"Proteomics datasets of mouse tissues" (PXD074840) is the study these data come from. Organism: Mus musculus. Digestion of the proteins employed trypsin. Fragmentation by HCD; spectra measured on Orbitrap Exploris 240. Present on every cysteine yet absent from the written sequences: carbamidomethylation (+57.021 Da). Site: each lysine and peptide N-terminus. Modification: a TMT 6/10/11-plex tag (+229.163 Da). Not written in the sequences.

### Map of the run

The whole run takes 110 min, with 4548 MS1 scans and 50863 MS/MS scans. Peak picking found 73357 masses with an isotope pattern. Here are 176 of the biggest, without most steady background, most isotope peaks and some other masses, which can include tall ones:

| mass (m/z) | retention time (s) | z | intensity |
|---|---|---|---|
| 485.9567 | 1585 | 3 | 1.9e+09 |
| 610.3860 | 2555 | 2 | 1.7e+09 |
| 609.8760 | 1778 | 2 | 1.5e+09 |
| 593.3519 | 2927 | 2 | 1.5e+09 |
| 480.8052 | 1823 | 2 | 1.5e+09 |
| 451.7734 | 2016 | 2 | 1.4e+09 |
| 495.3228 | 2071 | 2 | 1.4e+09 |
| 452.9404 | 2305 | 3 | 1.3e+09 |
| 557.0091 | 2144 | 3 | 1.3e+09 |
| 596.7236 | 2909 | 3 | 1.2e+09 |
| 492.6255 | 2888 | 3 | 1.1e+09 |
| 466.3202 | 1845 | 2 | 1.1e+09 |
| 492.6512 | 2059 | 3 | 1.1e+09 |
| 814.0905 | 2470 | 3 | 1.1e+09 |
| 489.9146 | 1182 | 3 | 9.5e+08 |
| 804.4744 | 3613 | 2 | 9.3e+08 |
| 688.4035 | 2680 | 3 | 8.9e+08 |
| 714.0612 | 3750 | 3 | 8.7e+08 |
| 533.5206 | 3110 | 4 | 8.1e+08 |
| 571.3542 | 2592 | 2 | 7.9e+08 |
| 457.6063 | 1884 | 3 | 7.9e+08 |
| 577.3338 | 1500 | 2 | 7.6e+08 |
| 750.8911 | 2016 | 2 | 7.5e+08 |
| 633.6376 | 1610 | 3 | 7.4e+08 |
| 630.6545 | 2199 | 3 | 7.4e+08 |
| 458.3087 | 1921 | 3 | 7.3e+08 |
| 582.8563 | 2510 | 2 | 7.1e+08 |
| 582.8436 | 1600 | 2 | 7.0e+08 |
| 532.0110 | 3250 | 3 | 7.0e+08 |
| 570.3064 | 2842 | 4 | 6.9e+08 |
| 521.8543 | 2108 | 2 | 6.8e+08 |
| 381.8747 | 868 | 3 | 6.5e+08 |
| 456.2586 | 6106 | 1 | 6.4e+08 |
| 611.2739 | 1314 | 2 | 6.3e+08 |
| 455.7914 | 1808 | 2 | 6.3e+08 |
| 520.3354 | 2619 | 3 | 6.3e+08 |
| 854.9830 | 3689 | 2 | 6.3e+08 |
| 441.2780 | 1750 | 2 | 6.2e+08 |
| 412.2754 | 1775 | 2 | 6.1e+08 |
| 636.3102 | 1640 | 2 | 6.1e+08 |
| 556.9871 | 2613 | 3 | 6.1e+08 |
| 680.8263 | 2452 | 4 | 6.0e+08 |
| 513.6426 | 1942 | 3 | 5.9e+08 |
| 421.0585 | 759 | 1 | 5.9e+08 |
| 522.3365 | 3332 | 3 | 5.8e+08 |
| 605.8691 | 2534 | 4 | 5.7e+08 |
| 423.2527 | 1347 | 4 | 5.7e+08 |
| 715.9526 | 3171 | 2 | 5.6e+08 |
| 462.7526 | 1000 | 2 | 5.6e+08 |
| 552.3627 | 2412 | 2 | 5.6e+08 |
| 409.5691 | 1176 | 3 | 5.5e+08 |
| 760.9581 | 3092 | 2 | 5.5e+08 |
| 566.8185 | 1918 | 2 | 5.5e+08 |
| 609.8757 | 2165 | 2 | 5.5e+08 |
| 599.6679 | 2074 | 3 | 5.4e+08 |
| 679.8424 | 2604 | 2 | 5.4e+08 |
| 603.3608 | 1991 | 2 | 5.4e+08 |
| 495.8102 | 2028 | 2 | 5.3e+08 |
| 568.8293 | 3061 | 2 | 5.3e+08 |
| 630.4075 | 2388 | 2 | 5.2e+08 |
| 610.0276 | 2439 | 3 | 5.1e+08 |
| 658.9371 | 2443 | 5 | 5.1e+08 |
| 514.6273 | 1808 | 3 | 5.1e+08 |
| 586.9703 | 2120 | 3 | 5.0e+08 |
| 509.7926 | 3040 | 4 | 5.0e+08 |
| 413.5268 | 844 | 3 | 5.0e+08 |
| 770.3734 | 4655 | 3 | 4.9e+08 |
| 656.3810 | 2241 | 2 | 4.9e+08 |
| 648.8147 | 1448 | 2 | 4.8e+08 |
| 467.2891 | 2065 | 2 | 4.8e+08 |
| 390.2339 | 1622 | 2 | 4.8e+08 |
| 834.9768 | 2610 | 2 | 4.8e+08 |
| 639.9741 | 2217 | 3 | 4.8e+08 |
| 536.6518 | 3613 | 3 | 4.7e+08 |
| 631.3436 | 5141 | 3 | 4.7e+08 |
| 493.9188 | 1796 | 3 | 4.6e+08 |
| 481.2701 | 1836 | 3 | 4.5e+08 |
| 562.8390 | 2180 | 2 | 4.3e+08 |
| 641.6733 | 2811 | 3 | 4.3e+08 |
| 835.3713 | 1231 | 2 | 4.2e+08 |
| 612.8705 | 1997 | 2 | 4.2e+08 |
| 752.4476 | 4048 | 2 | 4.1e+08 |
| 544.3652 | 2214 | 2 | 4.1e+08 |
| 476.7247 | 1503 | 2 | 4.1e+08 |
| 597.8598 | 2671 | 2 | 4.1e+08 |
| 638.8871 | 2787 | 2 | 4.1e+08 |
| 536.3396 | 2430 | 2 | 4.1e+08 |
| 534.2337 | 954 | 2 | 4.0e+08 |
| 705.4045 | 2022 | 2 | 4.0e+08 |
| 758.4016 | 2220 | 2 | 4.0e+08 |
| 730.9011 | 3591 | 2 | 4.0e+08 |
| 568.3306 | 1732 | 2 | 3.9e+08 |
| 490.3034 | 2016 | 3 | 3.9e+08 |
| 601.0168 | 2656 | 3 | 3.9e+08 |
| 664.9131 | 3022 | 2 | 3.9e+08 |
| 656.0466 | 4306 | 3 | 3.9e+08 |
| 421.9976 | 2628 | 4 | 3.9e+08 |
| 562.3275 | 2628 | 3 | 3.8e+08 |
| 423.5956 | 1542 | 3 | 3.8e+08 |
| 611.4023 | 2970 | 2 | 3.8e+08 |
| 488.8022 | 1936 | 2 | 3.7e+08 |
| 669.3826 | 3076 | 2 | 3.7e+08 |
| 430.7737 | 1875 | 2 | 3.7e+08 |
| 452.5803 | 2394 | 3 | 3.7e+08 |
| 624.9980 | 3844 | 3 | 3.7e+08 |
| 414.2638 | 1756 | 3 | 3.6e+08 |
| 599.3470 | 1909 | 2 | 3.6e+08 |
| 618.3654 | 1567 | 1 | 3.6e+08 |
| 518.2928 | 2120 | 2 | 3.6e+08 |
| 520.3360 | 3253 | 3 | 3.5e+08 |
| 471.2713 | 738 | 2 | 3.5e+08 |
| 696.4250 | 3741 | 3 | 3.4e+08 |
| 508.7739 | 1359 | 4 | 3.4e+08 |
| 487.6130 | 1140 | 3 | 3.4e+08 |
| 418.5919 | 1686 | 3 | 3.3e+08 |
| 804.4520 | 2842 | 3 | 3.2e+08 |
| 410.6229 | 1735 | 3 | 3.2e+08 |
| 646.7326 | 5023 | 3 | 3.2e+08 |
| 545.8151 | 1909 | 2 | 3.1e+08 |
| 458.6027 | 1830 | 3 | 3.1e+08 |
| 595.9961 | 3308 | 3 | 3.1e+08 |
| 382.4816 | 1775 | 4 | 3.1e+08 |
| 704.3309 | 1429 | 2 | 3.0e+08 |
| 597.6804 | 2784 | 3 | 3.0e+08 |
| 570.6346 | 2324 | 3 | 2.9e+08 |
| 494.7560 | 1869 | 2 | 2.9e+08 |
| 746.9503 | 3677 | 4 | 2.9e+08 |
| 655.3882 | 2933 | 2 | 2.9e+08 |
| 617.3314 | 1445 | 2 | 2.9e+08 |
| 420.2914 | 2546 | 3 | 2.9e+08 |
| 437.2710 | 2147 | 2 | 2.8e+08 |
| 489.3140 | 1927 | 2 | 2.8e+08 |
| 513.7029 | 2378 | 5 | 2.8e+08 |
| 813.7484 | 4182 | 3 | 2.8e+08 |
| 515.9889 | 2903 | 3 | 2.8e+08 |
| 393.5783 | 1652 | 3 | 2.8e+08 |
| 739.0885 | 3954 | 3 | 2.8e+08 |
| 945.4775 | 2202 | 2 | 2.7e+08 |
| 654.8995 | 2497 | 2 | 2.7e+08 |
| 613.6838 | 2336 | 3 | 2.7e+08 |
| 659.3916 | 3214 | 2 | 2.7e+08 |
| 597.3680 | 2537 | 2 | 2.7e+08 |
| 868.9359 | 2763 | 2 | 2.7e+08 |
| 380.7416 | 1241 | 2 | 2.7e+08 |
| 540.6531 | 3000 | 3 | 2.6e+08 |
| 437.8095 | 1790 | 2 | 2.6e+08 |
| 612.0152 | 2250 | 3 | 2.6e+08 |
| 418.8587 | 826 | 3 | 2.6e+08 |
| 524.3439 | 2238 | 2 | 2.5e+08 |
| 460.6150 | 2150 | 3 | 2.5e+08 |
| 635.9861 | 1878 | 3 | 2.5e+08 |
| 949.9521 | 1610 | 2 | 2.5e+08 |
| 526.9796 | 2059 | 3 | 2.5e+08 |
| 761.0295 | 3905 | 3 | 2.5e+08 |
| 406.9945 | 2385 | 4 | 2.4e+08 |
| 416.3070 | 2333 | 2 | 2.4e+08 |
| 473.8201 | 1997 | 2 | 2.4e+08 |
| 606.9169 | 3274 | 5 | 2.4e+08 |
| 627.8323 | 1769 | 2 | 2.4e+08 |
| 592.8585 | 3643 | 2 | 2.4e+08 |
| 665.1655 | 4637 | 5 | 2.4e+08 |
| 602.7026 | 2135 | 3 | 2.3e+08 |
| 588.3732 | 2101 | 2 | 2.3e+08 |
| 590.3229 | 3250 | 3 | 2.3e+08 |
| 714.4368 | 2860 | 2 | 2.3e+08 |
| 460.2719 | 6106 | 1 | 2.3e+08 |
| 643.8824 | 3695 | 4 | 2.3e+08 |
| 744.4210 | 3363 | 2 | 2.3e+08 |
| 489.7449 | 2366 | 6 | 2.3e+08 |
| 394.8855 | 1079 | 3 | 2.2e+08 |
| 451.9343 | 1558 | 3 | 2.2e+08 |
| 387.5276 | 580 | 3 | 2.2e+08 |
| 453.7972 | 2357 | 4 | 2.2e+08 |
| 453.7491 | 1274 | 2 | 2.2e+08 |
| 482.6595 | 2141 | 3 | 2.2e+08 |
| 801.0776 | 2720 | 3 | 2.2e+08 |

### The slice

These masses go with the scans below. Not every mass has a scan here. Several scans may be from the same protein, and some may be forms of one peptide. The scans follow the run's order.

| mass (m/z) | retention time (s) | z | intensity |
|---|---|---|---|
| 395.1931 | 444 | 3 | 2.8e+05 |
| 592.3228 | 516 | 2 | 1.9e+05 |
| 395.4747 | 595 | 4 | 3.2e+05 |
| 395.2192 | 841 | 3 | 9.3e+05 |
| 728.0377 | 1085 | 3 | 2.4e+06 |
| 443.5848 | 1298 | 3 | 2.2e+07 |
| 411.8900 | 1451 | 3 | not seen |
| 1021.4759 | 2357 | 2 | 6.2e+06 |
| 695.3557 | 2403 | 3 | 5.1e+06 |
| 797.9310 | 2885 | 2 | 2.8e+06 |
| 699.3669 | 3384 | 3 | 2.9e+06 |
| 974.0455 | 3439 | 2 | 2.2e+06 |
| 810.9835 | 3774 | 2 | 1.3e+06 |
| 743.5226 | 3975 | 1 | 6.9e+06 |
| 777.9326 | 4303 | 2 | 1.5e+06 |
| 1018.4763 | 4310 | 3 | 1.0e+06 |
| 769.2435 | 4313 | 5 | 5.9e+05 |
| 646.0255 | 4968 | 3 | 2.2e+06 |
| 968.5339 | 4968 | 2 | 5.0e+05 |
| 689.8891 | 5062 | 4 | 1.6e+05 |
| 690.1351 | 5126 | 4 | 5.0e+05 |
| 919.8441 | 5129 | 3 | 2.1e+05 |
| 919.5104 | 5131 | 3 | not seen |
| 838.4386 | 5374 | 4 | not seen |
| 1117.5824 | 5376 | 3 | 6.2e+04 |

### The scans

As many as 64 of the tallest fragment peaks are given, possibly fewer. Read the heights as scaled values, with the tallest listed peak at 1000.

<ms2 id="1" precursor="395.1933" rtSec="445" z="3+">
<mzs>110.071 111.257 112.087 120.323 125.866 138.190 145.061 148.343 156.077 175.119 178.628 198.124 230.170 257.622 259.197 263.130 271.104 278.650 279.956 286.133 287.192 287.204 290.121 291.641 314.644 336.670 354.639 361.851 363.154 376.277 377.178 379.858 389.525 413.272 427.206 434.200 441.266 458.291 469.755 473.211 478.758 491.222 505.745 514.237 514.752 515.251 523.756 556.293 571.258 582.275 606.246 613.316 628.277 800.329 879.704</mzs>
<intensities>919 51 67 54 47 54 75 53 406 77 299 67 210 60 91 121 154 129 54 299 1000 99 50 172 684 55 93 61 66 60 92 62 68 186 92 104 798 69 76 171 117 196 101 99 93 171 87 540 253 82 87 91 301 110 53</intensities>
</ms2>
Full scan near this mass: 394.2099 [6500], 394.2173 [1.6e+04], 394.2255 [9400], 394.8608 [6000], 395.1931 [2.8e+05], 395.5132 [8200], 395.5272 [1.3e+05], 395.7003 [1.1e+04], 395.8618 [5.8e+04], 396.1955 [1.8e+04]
Best hit: GPGDGGSRDH
Confidence: 99%
Peak annotations: 110.071 = imm(H), 112.087 = imm(R-NH3), 145.061 = internal GS, 156.077 = y1, 230.170 = whole tag, 257.622 = y4++, 259.197 = a1, 271.104 = y2, 286.133 = y5++, 287.192 = b1, 314.644 = y6++, 363.154 = y7-H2O++, 413.272 = a3, 427.206 = y3, 441.266 = b3, 505.745 = b9-H2O++, 514.237 = y4, 514.752 = b9++, 556.293 = b4, 571.258 = y5, 613.316 = b5, 628.277 = y6, 800.329 = y8

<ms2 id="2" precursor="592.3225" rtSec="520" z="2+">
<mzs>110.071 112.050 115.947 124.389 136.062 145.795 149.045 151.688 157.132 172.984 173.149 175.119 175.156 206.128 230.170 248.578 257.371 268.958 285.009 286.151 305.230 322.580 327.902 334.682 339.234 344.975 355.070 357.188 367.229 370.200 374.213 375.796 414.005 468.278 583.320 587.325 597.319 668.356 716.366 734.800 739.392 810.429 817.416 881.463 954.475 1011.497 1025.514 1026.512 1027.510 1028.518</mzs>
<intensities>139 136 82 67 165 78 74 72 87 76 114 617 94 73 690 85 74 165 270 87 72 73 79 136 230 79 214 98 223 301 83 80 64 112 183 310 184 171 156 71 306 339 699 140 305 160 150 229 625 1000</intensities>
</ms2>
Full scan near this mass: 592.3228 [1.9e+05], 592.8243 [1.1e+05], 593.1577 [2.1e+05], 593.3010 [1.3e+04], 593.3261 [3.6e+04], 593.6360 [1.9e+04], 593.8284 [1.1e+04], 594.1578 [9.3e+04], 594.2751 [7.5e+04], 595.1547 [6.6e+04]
Best hit: HTEAAAAQR
Confidence: 99%
Peak annotations: 110.071 = imm(H), 175.119 = y1, 230.170 = whole tag, 286.151 = y2-NH3, 334.682 = b4++, 339.234 = a1, 357.188 = y3-NH3, 367.229 = b1, 370.200 = b5++, 374.213 = y3, 468.278 = b2, 583.320 = precursor-H2O++, 587.325 = y6, 597.319 = b3, 668.356 = b4, 716.366 = y7, 739.392 = b5, 810.429 = b6, 817.416 = y8, 881.463 = b7

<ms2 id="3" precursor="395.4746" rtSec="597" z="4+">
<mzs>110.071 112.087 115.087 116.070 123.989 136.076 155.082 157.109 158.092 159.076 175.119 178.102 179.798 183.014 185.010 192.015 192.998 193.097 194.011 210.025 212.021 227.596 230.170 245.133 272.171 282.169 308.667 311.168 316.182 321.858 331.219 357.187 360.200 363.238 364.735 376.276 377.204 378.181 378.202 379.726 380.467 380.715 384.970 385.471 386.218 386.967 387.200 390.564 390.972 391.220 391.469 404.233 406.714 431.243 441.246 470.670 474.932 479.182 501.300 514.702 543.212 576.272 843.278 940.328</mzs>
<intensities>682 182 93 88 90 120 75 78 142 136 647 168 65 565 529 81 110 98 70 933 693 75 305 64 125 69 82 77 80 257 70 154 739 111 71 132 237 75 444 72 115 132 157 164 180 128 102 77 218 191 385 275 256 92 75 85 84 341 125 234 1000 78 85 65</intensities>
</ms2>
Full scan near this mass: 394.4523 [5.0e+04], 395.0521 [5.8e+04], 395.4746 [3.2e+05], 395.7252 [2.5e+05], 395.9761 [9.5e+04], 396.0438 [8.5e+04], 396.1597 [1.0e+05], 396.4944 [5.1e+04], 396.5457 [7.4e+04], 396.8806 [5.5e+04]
Best hit: RDDRGPPQRPR
Confidence: 35%
Peak annotations: 112.087 = imm(R-NH3), 157.109 = y1-H2O, 158.092 = y1-NH3, 175.119 = y1, 230.170 = whole tag, 272.171 = y2, 308.667 = b3++, 321.858 = y8+++, 360.200 = y9+++, 378.202 = b4-NH3++, 390.972 = precursor-H2O++++, 391.220 = precursor-NH3++++, 404.233 = y7++, 406.714 = b5-NH3++, 501.300 = b2

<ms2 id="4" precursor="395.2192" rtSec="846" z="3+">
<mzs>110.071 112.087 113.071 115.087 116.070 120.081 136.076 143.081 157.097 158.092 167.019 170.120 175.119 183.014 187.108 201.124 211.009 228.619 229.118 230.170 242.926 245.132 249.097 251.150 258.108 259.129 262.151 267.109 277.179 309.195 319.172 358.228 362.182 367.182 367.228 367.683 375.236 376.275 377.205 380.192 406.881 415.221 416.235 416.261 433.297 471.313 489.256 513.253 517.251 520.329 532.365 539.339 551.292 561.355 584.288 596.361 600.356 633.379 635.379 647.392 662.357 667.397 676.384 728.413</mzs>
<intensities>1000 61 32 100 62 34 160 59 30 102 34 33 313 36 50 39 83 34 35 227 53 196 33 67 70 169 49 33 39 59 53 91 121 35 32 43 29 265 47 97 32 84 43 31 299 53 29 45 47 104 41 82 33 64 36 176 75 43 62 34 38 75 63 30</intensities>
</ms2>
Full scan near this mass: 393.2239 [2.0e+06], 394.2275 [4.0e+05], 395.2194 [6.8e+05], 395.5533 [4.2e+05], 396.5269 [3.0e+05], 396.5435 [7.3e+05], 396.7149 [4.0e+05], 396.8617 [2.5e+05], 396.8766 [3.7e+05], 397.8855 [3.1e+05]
Best hit: QLEAGHSGR
Confidence: 98%
Peak annotations: 110.071 = imm(H), 112.087 = imm(R-NH3), 158.092 = y1-NH3, 175.119 = y1, 228.619 = y4++, 230.170 = whole tag, 258.108 = internal EAG, 319.172 = y3, 358.228 = b1, 471.313 = b2, 513.253 = y5, 584.288 = y6, 600.356 = b3, 728.413 = b5

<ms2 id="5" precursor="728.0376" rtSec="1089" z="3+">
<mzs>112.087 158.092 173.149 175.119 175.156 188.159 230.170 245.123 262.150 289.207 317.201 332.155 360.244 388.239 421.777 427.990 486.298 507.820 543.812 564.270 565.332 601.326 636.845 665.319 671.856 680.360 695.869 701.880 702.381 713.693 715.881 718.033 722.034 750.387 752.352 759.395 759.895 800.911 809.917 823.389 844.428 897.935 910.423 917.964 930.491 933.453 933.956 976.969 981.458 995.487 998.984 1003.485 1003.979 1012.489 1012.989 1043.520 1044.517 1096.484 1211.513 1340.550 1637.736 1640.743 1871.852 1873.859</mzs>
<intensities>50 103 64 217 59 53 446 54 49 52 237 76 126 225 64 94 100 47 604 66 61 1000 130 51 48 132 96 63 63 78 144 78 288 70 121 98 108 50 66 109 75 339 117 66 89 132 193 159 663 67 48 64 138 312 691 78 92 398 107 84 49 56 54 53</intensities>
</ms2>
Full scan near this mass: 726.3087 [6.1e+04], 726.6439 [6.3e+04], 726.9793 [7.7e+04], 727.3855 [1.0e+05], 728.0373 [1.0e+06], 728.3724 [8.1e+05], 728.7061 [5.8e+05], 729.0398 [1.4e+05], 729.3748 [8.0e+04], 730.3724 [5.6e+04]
Best hit: SAPKEDDASASTSQSSR
Confidence: 99%
Peak annotations: 112.087 = imm(R-NH3), 158.092 = y1-NH3, 175.119 = y1, 230.170 = whole tag, 245.123 = y2-NH3, 262.150 = y2, 289.207 = a1, 317.201 = b1, 332.155 = y3-NH3, 360.244 = a2, 388.239 = b2, 421.777 = b4++, 486.298 = b5++, 543.812 = b6++, 564.270 = y5, 601.326 = b7++, 636.845 = b8++, 665.319 = y6, 680.360 = b9++, 715.881 = b10++, 722.034 = precursor-H2O+++, 750.387 = b11-H2O++, 752.352 = y7, 759.395 = b11++, 759.895 = b11++ M+1, 800.911 = b12-H2O++, 809.917 = b12++, 823.389 = y8, 844.428 = b13-H2O++, 897.935 = y15++, 910.423 = y9, 933.453 = y16++, 933.956 = y16++ M+1, 981.458 = y10, 995.487 = b16-H2O++, 1096.484 = y11, 1211.513 = y12, 1340.550 = y13

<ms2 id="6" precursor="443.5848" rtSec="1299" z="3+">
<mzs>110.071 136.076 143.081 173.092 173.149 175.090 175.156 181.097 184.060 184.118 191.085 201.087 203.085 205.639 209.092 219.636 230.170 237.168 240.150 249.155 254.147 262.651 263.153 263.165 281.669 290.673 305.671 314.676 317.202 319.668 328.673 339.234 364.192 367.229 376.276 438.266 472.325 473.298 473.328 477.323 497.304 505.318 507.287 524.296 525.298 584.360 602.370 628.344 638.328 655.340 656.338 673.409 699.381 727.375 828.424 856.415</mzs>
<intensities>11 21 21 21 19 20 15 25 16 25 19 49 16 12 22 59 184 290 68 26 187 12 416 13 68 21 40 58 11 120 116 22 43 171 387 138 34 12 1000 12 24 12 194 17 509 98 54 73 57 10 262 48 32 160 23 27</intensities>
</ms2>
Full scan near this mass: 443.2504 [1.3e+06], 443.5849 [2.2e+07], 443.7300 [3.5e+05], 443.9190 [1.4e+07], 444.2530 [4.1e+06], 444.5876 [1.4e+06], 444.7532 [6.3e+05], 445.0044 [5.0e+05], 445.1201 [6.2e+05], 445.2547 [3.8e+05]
Best hit: HASMAEPK
Confidence: 99%
Peak annotations: 110.071 = imm(H), 173.092 = internal AE-CO, 175.090 = internal MA-CO, 184.118 = b1++, 201.087 = internal AE, 203.085 = internal MA, 219.636 = b2++, 230.170 = whole tag, 237.168 = y2++, 254.147 = b3-H2O++, 263.153 = b3++, 319.668 = b4-H2O++, 328.673 = b4++, 339.234 = a1, 364.192 = b5++, 367.229 = b1, 376.276 = y1, 438.266 = b2, 473.328 = y2, 497.304 = a3, 507.287 = b3-H2O, 525.298 = b3, 584.360 = y3-H2O, 602.370 = y3, 628.344 = a4, 638.328 = b4-H2O, 656.338 = b4, 673.409 = y4, 699.381 = a5, 727.375 = b5, 828.424 = a6, 856.415 = b6

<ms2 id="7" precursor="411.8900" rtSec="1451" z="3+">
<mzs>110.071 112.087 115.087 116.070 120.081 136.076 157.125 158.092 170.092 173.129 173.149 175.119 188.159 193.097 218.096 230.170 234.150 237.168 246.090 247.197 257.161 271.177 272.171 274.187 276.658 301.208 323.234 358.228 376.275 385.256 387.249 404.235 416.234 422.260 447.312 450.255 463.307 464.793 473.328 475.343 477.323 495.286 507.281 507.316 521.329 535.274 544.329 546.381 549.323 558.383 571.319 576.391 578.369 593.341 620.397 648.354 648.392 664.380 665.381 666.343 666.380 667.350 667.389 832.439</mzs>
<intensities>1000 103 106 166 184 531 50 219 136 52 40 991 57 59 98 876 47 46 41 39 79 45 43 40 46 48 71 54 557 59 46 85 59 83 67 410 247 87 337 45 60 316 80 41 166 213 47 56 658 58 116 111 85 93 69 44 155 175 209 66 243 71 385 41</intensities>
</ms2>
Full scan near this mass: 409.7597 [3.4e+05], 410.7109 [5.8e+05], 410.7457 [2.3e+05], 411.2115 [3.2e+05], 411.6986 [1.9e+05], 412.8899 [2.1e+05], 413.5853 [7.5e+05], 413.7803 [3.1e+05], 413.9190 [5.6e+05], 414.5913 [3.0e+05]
Best hit: no reliable match

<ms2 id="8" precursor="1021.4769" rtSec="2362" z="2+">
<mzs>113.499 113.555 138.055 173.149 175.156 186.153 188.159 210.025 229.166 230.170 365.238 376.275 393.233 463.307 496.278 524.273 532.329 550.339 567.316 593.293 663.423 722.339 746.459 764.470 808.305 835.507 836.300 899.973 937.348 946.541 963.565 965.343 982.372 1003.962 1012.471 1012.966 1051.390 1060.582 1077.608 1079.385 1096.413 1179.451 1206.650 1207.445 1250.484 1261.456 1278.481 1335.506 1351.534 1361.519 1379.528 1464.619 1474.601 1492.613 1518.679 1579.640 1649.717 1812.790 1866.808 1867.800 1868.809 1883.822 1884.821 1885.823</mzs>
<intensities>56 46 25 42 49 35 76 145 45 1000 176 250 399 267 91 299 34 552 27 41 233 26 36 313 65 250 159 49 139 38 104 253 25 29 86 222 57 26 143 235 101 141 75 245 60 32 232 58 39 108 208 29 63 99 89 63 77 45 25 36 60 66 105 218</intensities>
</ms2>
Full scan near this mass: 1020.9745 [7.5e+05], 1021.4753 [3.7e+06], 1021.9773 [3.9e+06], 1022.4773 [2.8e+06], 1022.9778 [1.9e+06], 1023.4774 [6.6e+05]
Best hit: unknown

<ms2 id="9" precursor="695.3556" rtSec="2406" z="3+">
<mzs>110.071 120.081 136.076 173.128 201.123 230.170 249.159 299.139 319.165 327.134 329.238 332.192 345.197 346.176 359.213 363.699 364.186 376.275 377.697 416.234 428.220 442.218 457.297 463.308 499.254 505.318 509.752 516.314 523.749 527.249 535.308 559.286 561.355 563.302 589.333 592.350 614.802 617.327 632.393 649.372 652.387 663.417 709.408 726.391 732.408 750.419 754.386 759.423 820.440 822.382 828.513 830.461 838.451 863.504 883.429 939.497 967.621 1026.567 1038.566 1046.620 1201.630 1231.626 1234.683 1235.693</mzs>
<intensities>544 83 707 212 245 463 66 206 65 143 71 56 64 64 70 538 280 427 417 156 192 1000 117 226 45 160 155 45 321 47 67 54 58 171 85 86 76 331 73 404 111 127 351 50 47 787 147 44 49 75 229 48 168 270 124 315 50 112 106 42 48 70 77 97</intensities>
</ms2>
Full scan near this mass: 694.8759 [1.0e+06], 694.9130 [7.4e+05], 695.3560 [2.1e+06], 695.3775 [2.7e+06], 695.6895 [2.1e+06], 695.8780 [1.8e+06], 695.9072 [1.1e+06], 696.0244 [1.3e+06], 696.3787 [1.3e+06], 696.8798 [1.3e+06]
Best hit: VQCHEYVTEGFEK
Confidence: 99%
Peak annotations: 110.071 = imm(H), 120.081 = imm(F), 136.076 = imm(Y), 173.128 = internal VT-CO, 201.123 = internal VT, 230.170 = whole tag, 329.238 = b1, 346.176 = internal YVT-H2O, 364.186 = internal YVT, 376.275 = y1, 377.697 = b4++, 442.218 = b5++, 457.297 = b2, 505.318 = y2, 523.749 = b6++, 589.333 = a3, 614.802 = b8-H2O++, 617.327 = b3, 652.387 = y3, 709.408 = y4, 726.391 = a4, 754.386 = b4, 820.440 = y5-H2O, 838.451 = y5, 883.429 = b5, 939.497 = y6, 1038.566 = y7, 1201.630 = y8

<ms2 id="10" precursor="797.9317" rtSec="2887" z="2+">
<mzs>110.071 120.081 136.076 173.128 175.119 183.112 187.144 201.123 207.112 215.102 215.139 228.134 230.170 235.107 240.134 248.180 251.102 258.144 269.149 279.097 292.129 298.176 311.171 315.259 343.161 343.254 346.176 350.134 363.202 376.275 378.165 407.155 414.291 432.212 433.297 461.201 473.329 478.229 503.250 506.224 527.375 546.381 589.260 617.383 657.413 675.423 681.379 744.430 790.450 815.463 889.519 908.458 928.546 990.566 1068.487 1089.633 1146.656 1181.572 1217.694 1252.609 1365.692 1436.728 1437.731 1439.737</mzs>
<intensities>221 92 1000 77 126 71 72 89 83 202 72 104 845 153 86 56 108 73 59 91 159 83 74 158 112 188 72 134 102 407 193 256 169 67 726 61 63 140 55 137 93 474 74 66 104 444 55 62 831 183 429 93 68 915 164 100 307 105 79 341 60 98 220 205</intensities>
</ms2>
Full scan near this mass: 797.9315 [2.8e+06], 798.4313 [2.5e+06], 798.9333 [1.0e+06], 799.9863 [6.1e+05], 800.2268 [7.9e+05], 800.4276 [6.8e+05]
Best hit: IAICGAISQYNR
Confidence: 99%
Peak annotations: 136.076 = imm(Y), 175.119 = y1, 230.170 = whole tag, 315.259 = a1, 343.254 = b1, 414.291 = b2, 527.375 = b3, 744.430 = b5, 815.463 = b6, 908.458 = y8, 928.546 = b7, 1068.487 = y9, 1181.572 = y10, 1252.609 = y11

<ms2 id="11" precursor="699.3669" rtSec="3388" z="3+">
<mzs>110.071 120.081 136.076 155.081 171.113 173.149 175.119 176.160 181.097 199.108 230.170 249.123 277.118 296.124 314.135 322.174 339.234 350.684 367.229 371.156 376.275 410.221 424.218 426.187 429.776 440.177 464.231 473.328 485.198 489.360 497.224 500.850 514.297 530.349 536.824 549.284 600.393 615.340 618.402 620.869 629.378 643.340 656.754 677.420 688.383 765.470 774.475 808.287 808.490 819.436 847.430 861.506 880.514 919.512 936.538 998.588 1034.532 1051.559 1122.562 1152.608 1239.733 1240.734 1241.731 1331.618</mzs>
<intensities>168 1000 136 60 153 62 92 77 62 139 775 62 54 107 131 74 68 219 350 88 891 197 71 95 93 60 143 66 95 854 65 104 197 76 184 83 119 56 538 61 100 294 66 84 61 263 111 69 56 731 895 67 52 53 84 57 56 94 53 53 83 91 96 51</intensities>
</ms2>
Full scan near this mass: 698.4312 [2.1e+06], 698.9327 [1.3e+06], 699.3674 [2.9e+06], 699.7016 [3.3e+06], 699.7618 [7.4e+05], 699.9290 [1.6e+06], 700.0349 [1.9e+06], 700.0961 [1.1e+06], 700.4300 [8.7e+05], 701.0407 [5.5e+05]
Best hit: HFEGFPTDGNFELK
Confidence: 99%
Peak annotations: 110.071 = imm(H), 120.081 = imm(F), 171.113 = internal PT-CO, 181.097 = internal PT-H2O, 199.108 = internal PT, 230.170 = whole tag, 249.123 = internal FE-CO, 277.118 = internal FE, 296.124 = internal PTD-H2O, 314.135 = internal PTD, 322.174 = b3++, 339.234 = a1, 350.684 = b4++, 367.229 = b1, 371.156 = internal PTDG, 376.275 = y1, 424.218 = b5++, 485.198 = internal PTDGN, 489.360 = y2, 514.297 = b2, 600.393 = y3-H2O, 615.340 = a3, 618.402 = y3, 643.340 = b3, 765.470 = y4, 819.436 = a5, 847.430 = b5, 861.506 = y5-H2O, 919.512 = y6-NH3, 936.538 = y6, 1034.532 = y7-NH3, 1051.559 = y7, 1152.608 = y8, 1331.618 = b10

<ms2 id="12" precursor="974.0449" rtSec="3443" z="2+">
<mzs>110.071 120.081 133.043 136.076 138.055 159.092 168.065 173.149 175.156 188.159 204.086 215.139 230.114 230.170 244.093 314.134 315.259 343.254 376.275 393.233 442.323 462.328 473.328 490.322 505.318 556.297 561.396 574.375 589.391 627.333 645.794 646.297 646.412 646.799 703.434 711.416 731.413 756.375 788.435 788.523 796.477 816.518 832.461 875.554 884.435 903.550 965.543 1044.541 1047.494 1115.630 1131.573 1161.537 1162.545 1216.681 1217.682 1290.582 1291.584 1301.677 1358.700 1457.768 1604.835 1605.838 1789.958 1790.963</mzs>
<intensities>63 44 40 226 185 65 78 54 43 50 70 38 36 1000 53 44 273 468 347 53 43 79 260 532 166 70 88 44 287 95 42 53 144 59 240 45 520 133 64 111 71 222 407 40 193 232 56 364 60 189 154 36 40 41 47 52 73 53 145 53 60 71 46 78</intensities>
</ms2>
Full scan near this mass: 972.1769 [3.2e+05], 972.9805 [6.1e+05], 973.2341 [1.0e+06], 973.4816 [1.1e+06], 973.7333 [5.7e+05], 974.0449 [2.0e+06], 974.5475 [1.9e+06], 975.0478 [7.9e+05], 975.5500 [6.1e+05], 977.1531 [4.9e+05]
Best hit: IFVGGLSPDTPEEK
Confidence: 99%
Peak annotations: 120.081 = imm(F), 230.170 = whole tag, 314.134 = internal PDT, 315.259 = a1, 343.254 = b1, 376.275 = y1, 462.328 = a2, 490.322 = b2, 505.318 = y2, 561.396 = a3, 589.391 = b3, 646.412 = b4, 703.434 = b5, 731.413 = y4, 788.523 = a6, 816.518 = b6, 832.461 = y5, 875.554 = a7, 903.550 = b7, 1044.541 = y7, 1115.630 = b9, 1131.573 = y8, 1216.681 = b10, 1217.682 = b10 M+1, 1301.677 = y10, 1358.700 = y11, 1457.768 = y12, 1604.835 = y13, 1605.838 = y13 M+1

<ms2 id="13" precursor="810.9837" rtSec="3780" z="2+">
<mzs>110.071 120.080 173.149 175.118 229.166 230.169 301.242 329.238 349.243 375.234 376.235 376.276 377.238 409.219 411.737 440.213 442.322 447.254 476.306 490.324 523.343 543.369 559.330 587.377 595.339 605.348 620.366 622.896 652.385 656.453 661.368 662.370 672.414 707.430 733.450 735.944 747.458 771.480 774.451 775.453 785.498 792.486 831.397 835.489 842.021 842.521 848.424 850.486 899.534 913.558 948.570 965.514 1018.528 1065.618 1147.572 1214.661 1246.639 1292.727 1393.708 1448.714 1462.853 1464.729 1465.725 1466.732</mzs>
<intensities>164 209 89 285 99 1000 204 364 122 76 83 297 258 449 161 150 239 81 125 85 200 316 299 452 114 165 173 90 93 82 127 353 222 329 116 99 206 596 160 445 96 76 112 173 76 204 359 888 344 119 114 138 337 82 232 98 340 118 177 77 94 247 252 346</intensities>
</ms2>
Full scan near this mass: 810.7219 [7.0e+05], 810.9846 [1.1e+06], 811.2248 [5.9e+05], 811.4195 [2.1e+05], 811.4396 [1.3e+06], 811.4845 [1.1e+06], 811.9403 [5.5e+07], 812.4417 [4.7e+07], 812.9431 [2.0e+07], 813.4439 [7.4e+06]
Best hit: VLTIDPTEFK
Confidence: 99%
Peak annotations: 120.080 = imm(F), 230.169 = whole tag, 301.242 = a1, 329.238 = b1, 376.276 = y1, 442.322 = b2, 523.343 = y2, 543.369 = b3, 652.385 = y3, 656.453 = b4, 771.480 = b5, 850.486 = y5, 965.514 = y6, 1292.727 = y9

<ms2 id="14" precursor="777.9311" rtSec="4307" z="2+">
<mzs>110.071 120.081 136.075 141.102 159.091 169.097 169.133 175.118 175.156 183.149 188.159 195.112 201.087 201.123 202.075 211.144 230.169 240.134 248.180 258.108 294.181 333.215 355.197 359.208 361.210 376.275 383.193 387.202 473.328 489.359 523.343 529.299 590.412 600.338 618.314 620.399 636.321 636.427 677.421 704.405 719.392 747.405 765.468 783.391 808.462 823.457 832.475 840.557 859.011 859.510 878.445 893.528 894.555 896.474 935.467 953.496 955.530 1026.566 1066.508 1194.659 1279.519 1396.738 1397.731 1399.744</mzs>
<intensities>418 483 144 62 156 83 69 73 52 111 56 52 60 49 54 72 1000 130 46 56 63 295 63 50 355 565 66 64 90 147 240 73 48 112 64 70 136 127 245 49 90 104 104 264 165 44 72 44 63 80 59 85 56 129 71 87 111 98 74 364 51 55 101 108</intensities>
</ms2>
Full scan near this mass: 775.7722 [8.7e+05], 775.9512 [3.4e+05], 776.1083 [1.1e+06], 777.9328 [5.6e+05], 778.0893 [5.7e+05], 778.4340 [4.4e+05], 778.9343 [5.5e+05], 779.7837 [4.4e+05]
Best hit: MPAAFMGMLK
Confidence: 99%
Peak annotations: 120.081 = imm(F), 230.169 = whole tag, 240.134 = internal PAA, 333.215 = a1, 361.210 = b1, 376.275 = y1, 387.202 = internal PAAF, 489.359 = y2, 529.299 = b3, 600.338 = b4, 620.399 = y3, 677.421 = y4, 747.405 = b5, 808.462 = y5, 878.445 = b6, 935.467 = b7, 955.530 = y6, 1026.566 = y7, 1066.508 = b8, 1194.659 = y9

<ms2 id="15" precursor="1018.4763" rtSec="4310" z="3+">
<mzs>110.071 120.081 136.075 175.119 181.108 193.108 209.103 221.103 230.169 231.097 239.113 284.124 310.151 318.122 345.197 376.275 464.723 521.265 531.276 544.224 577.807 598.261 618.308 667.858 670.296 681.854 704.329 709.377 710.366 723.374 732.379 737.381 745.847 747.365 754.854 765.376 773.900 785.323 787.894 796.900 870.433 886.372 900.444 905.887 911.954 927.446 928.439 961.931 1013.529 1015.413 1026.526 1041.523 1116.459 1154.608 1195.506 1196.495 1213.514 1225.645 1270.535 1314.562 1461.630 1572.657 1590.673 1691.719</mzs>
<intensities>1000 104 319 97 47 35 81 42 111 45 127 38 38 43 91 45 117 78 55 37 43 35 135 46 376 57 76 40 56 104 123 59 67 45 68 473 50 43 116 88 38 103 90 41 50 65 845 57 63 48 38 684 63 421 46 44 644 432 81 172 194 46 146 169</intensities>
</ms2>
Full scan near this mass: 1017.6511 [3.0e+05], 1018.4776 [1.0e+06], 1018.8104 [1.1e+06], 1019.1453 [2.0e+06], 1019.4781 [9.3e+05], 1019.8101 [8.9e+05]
Best hit: DWSFYILAHTEFTPTETDTYACR
Confidence: 99%
Peak annotations: 110.071 = imm(H), 120.081 = imm(F), 136.075 = imm(Y), 175.119 = y1, 181.108 = internal AH-CO, 209.103 = internal AH, 221.103 = internal HT-H2O, 230.169 = whole tag, 231.097 = internal TE, 239.113 = internal HT, 310.151 = internal AHT, 318.122 = y2-NH3, 345.197 = b1, 531.276 = b2, 544.224 = internal PTETD, 598.261 = y10-H2O++, 618.308 = b3, 670.296 = y5, 681.854 = b9++, 723.374 = b10-H2O++, 732.379 = b10++, 737.381 = a4, 747.365 = b4-H2O, 765.376 = b4, 785.323 = y6, 787.894 = b11-H2O++, 796.900 = b11++, 870.433 = b12++, 886.372 = y7, 900.444 = a5, 905.887 = y15-H2O++, 911.954 = b13-H2O++, 928.439 = b5, 1013.529 = a6, 1015.413 = y8, 1041.523 = b6, 1116.459 = y9, 1154.608 = b7, 1195.506 = y10-H2O, 1196.495 = y10-NH3, 1213.514 = y10, 1225.645 = b8, 1314.562 = y11, 1461.630 = y12, 1572.657 = y13-H2O, 1590.673 = y13, 1691.719 = y14

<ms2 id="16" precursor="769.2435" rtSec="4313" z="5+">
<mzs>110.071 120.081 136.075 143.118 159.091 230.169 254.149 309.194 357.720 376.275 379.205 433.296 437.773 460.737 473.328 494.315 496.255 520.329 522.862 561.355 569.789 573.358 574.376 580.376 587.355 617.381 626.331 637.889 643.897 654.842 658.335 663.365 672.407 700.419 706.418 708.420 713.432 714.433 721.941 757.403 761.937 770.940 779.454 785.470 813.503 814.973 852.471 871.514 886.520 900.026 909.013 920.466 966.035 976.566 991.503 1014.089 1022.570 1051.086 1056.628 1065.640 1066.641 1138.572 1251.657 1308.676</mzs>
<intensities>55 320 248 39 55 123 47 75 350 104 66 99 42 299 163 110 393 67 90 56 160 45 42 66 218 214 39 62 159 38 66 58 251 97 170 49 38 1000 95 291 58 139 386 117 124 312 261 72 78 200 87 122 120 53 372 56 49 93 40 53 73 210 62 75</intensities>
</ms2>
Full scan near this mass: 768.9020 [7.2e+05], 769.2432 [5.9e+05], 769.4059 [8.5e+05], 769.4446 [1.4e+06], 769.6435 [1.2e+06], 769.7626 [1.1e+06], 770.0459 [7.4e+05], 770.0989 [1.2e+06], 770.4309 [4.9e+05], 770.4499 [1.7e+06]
Best hit: KGTELWLGVDALGLNIYEHDDKLTPK
Confidence: 98%
Peak annotations: 110.071 = imm(H), 136.075 = imm(Y), 159.091 = imm(W), 230.169 = whole tag, 376.275 = y1, 437.773 = b4++, 473.328 = y2, 494.315 = b5++, 522.862 = y5++, 574.376 = y3, 580.376 = y6++, 587.355 = b6++, 637.889 = y7++, 643.897 = b7++, 672.407 = b8++, 706.418 = y8++, 713.432 = b9-NH3++, 721.941 = b9++, 761.937 = y9-H2O++, 770.940 = y9++, 779.454 = b10++, 814.973 = b11++, 852.471 = y10++, 871.514 = b12++, 900.026 = b13++, 909.013 = y11++, 966.035 = y12++, 1022.570 = y13++, 1051.086 = y14++
Apparently also in the isolation window: ENNAVYAFLGLTAPPGSK (3+), giving 520.329 = y3, 617.381 = y4, 658.335 = b4, 714.433 = y5, 757.403 = b5, 785.470 = y6, 886.520 = y7, 920.466 = b6, 991.503 = b7, 1056.628 = y9, 1138.572 = b8, 1251.657 = b9, 1308.676 = b10

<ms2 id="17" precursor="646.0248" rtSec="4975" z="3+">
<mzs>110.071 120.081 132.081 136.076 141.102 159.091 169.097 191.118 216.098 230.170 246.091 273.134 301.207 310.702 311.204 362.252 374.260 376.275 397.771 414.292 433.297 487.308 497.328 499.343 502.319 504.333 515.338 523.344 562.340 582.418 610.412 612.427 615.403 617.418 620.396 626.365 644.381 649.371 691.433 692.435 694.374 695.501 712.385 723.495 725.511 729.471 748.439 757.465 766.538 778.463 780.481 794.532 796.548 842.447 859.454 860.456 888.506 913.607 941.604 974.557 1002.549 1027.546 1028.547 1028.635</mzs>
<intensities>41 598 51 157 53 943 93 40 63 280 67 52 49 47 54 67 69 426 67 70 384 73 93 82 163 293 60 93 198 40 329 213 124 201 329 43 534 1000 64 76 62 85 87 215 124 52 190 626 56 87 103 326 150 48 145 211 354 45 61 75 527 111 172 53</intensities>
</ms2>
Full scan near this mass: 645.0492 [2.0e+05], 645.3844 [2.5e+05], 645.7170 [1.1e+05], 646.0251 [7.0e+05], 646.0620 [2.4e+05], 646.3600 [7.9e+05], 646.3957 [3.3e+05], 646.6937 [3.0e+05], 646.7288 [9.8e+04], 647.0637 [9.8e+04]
Best hit: ALTELMNWVSEGK
Confidence: 99%
Peak annotations: 159.091 = imm(W), 230.170 = whole tag, 246.091 = internal MN, 301.207 = b1, 376.275 = y1, 414.292 = b2, 433.297 = y2, 497.328 = b3-H2O, 515.338 = b3, 562.340 = y3, 626.365 = b4-H2O, 644.381 = b4, 649.371 = y4, 729.471 = a5, 748.439 = y5, 757.465 = b5, 888.506 = b6, 974.557 = a7, 1002.549 = b7

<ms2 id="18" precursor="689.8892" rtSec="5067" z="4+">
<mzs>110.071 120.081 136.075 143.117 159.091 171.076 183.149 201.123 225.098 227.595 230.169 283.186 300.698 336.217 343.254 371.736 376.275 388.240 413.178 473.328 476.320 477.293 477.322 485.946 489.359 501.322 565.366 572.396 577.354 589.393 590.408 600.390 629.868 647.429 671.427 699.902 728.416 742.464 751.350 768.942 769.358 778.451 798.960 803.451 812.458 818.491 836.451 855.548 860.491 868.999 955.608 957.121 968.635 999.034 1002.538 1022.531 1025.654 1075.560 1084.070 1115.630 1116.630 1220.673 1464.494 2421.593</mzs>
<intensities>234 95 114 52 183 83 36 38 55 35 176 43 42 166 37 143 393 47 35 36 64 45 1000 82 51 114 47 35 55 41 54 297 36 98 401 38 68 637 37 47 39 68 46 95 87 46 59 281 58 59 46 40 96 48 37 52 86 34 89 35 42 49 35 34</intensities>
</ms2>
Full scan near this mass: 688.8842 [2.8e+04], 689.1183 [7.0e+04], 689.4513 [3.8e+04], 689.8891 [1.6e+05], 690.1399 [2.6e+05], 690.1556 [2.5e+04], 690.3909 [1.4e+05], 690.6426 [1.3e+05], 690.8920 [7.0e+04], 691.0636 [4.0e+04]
Best hit: GTIVAALLGWTSHSISDGNGLTK
Confidence: 99%
Peak annotations: 110.071 = imm(H), 159.091 = imm(W), 201.123 = internal SI, 225.098 = internal SH, 230.169 = whole tag, 376.275 = y1, 388.240 = b2, 413.178 = internal TSHS, 473.328 = a3, 477.322 = y2, 501.322 = b3, 572.396 = y3-H2O, 590.408 = y3, 600.390 = b4, 647.429 = y4, 671.427 = b5, 742.464 = b6, 768.942 = b13++, 803.451 = b14-H2O++, 812.458 = b14++, 818.491 = y6, 855.548 = b7, 868.999 = b15++, 968.635 = b8, 999.034 = y17-H2O++, 1002.538 = y8-H2O, 1025.654 = b9, 1075.560 = b20-NH3++, 1084.070 = b20++, 1115.630 = y9-H2O, 1116.630 = y9-H2O M+1, 1220.673 = y10

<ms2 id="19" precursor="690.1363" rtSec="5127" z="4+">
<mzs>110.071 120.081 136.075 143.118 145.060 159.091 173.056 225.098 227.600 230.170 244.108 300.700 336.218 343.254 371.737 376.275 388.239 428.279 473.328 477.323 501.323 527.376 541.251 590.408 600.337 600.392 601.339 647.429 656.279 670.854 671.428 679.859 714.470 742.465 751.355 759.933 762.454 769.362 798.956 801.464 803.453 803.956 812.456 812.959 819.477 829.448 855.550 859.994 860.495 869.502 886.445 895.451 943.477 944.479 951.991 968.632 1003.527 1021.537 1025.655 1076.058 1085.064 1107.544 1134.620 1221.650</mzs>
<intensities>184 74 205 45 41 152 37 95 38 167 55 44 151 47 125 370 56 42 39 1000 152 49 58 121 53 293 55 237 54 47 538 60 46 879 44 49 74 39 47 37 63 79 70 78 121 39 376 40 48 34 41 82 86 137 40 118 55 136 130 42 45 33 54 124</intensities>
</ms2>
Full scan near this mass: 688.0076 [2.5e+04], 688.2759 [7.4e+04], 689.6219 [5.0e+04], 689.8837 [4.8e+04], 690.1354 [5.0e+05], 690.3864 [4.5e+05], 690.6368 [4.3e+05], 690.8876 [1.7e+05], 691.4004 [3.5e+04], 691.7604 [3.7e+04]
Against scan 18, the neutral mass is about 0.99 Da heavier. The peaks in common include scan 18's b7, b8, b9, b14++, y1, y2, y3 and y4. Moved by the same mass: that scan's y6 to 819.477, y10 to 1221.650.
Best hit: GTIVAALLGWTSHSISDGN(+0.98)GLTK
Confidence: 99%
Peak annotations: 110.071 = imm(H), 145.060 = internal DG-CO, 159.091 = imm(W), 173.056 = internal DG, 225.098 = internal SH, 230.170 = whole tag, 244.108 = internal GW, 376.275 = y1, 388.239 = b2, 473.328 = a3, 477.323 = y2, 501.323 = b3, 590.408 = y3, 600.392 = b4, 647.429 = y4, 670.854 = y11-H2O++, 671.428 = b5, 679.859 = y11++, 714.470 = a6, 742.465 = b6, 759.933 = b13-H2O++, 762.454 = y5, 801.464 = y6-H2O, 803.453 = b14-H2O++, 803.956 = b14-H2O++ M+1, 812.456 = b14++, 812.959 = b14++ M+1, 819.477 = y6, 855.550 = b7, 859.994 = b15-H2O++, 860.495 = b15-H2O++ M+1, 886.445 = y15-H2O++, 895.451 = y15++, 943.477 = y16-NH3++, 951.991 = y16++, 968.632 = b8, 1003.527 = y8-H2O, 1021.537 = y8, 1025.655 = b9, 1076.058 = b20-NH3++, 1134.620 = y9, 1221.650 = y10

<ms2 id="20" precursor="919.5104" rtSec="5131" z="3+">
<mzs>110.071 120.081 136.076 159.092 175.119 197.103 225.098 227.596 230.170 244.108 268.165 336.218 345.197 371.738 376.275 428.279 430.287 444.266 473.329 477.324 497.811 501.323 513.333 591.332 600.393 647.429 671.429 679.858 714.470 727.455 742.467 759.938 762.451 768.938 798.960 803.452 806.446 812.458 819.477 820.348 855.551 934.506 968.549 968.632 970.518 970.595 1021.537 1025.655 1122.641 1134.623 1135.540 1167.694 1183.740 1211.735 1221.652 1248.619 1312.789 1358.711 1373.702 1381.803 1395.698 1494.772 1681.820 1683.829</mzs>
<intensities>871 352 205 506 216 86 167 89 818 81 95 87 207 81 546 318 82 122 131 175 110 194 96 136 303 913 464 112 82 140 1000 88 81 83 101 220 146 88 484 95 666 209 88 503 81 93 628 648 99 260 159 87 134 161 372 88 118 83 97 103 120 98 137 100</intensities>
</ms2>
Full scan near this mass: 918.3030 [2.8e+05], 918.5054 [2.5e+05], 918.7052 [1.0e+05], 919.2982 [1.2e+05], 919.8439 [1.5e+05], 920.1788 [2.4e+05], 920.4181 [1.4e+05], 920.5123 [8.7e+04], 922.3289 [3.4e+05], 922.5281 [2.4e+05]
Same neutral mass as scan 18, in a different charge state. Shared peaks include scan 18's b7, b8, b9, b13++, b14++, y1, y2 and y4.
Best hit: GTIVAALLGWTSHSISDGNGLTK
Confidence: 90%
Peak annotations: 110.071 = imm(H), 159.092 = imm(W), 197.103 = internal SH-CO, 225.098 = internal SH, 230.170 = whole tag, 244.108 = internal GW, 376.275 = y1, 473.329 = a3, 477.324 = y2, 501.323 = b3, 600.393 = b4, 647.429 = y4, 671.429 = b5, 714.470 = a6, 742.467 = b6, 759.938 = b13-H2O++, 768.938 = b13++, 803.452 = b14-H2O++, 812.458 = b14++, 855.551 = b7, 968.632 = b8, 1025.655 = b9, 1183.740 = a10, 1211.735 = b10, 1312.789 = b11, 1381.803 = b12-H2O

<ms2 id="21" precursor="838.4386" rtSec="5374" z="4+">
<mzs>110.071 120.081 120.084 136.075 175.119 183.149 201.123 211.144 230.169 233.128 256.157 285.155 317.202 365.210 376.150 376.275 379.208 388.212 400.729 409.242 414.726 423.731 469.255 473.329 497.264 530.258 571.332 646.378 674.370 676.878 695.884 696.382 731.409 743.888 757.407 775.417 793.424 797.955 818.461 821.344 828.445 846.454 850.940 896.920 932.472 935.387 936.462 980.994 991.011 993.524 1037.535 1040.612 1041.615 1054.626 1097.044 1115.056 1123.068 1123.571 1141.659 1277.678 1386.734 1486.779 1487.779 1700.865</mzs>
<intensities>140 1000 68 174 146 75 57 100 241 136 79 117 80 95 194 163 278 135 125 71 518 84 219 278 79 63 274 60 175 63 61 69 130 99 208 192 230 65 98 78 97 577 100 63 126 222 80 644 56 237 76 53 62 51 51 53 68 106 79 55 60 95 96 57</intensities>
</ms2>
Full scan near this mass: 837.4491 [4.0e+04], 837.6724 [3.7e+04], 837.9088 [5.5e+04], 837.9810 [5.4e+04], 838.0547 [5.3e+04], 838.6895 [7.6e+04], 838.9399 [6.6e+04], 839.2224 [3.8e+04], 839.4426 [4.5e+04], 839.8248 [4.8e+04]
Best hit: SPPYTAFLGNLPYDVTEDSIKDFFR
Confidence: 99%
Peak annotations: 120.081 = imm(F), 136.075 = imm(Y), 175.119 = y1, 183.149 = internal LP-CO, 201.123 = internal VT, 211.144 = internal LP, 230.169 = whole tag, 285.155 = internal LGN, 317.202 = b1, 376.150 = internal PYD, 469.255 = y3, 530.258 = internal PPYTA, 571.332 = y7++, 646.378 = a4, 674.370 = b4, 743.888 = y10++, 757.407 = b5-H2O, 775.417 = b5, 793.424 = y11++, 818.461 = a6, 828.445 = b6-H2O, 846.454 = b6, 850.940 = y12++, 932.472 = y13++, 980.994 = y14++, 993.524 = b7, 1037.535 = y15++, 1054.626 = y6, 1123.068 = y17++, 1123.571 = y17++ M+1, 1141.659 = y7, 1277.678 = b10, 1486.779 = y10, 1487.779 = y10 M+1, 1700.865 = y12

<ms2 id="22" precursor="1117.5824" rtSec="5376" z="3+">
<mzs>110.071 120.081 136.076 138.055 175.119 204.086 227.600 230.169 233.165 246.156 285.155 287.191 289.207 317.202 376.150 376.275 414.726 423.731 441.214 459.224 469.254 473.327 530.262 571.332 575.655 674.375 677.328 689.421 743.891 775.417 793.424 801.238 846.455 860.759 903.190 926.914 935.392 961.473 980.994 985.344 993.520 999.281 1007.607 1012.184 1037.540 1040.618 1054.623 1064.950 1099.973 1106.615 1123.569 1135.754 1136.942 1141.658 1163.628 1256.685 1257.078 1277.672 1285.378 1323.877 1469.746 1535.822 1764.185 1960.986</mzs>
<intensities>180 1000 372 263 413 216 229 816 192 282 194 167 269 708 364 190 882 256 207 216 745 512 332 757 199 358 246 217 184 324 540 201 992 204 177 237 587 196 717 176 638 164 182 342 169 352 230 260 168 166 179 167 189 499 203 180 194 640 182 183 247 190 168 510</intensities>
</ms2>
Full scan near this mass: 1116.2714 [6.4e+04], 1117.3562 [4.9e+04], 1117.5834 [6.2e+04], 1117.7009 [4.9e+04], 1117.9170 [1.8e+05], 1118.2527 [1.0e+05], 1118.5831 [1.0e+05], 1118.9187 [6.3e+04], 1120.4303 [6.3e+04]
Same neutral mass as scan 21, in a different charge state and at about the same time. Recurring here: scan 21's y3, y6, y7, y7++, y10++, y11++, y14++ and y15++.
Best hit: SPPYTAFLGNLPYDVTEDSIKDFFR
Confidence: 99%
Peak annotations: 120.081 = imm(F), 136.076 = imm(Y), 175.119 = y1, 230.169 = whole tag, 285.155 = internal LGN, 289.207 = a1, 317.202 = b1, 376.150 = internal PYD, 459.224 = internal PPYT, 469.254 = y3, 530.262 = internal PPYTA, 571.332 = y7++, 674.375 = b4, 677.328 = internal PPYTAF, 743.891 = y10++, 775.417 = b5, 793.424 = y11++, 846.455 = b6, 980.994 = y14++, 993.520 = b7, 1012.184 = y24+++, 1037.540 = y15++, 1054.623 = y6, 1106.615 = b8, 1141.658 = y7, 1163.628 = b9, 1256.685 = y8, 1277.672 = b10, 1469.746 = y10-NH3, 1960.986 = y14

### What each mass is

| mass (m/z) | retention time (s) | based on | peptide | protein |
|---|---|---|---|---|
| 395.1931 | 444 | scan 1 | GPGDGGSRDH | Eif4b |
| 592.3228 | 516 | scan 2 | HTEAAAAQR | Hnrnpd |
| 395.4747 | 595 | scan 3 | RDDRGPPQRPR (only a guess) | Eif4b, if the peptide is right |
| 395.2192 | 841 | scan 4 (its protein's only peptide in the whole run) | QLEAGHSGR | Dstyk (rests on one peptide) |
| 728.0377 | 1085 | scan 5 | SAPKEDDASASTSQSSR | Eif4b |
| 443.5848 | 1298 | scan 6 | HASMAEPK | B2m |
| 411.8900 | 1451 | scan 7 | unassigned | - |
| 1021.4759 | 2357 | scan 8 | unassigned | - |
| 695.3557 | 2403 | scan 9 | VQCHEYVTEGFEK | Ptgr1 |
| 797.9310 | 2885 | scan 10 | IAICGAISQYNR | Ptgr1 |
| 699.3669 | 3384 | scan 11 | HFEGFPTDGNFELK | Ptgr1 |
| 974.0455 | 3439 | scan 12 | IFVGGLSPDTPEEK | Hnrnpd |
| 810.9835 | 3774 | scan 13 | VLTIDPTEFK | Copa |
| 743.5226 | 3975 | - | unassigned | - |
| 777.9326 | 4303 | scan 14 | MPAAFMGMLK | Ptgr1 |
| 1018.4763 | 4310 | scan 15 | DWSFYILAHTEFTPTETDTYACR | B2m |
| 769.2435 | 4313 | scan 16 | KGTELWLGVDALGLNIYEHDDKLTPK | Rdx |
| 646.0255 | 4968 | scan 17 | ALTELMNWVSEGK | Ptgr1 |
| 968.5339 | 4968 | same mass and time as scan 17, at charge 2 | ALTELMNWVSEGK | Ptgr1 |
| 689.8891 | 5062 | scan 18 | GTIVAALLGWTSHSISDGNGLTK | Ptgr1 |
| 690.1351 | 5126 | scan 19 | GTIVAALLGWTSHSISDGN(+0.98)GLTK | Ptgr1 |
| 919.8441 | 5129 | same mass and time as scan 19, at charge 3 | GTIVAALLGWTSHSISDGN(+0.98)GLTK | Ptgr1 |
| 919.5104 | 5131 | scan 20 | GTIVAALLGWTSHSISDGNGLTK | Ptgr1 |
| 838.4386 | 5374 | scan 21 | SPPYTAFLGNLPYDVTEDSIKDFFR | Eif4b |
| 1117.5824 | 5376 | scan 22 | SPPYTAFLGNLPYDVTEDSIKDFFR | Eif4b |

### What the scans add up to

- Scans 1, 5, 21 and 22: 3 peptides of Eukaryotic translation initiation factor 4B (Eif4b, Q8BGD9). These scans cover residues 93-117, 340-356 and 546-555 of its 611 residues. Scan 3 may belong here too.
- Scans 2 and 12: 2 peptides of Heterogeneous nuclear ribonucleoprotein D0 (Hnrnpd, Q60668). These scans cover residues 86-94 and 184-197 of its 355 residues.
- Scans 6 and 15: 2 peptides of Beta-2-microglobulin (B2m, P01887). These scans cover residues 79-101 and 104-111 of its 119 residues.
- Scans 9, 10, 11, 14, 17, 18, 19 and 20: 6 peptides of Prostaglandin reductase 1 (Ptgr1, Q91YR9). These scans cover residues 12-25, 82-104, 236-247 and 283-318 of its 329 residues.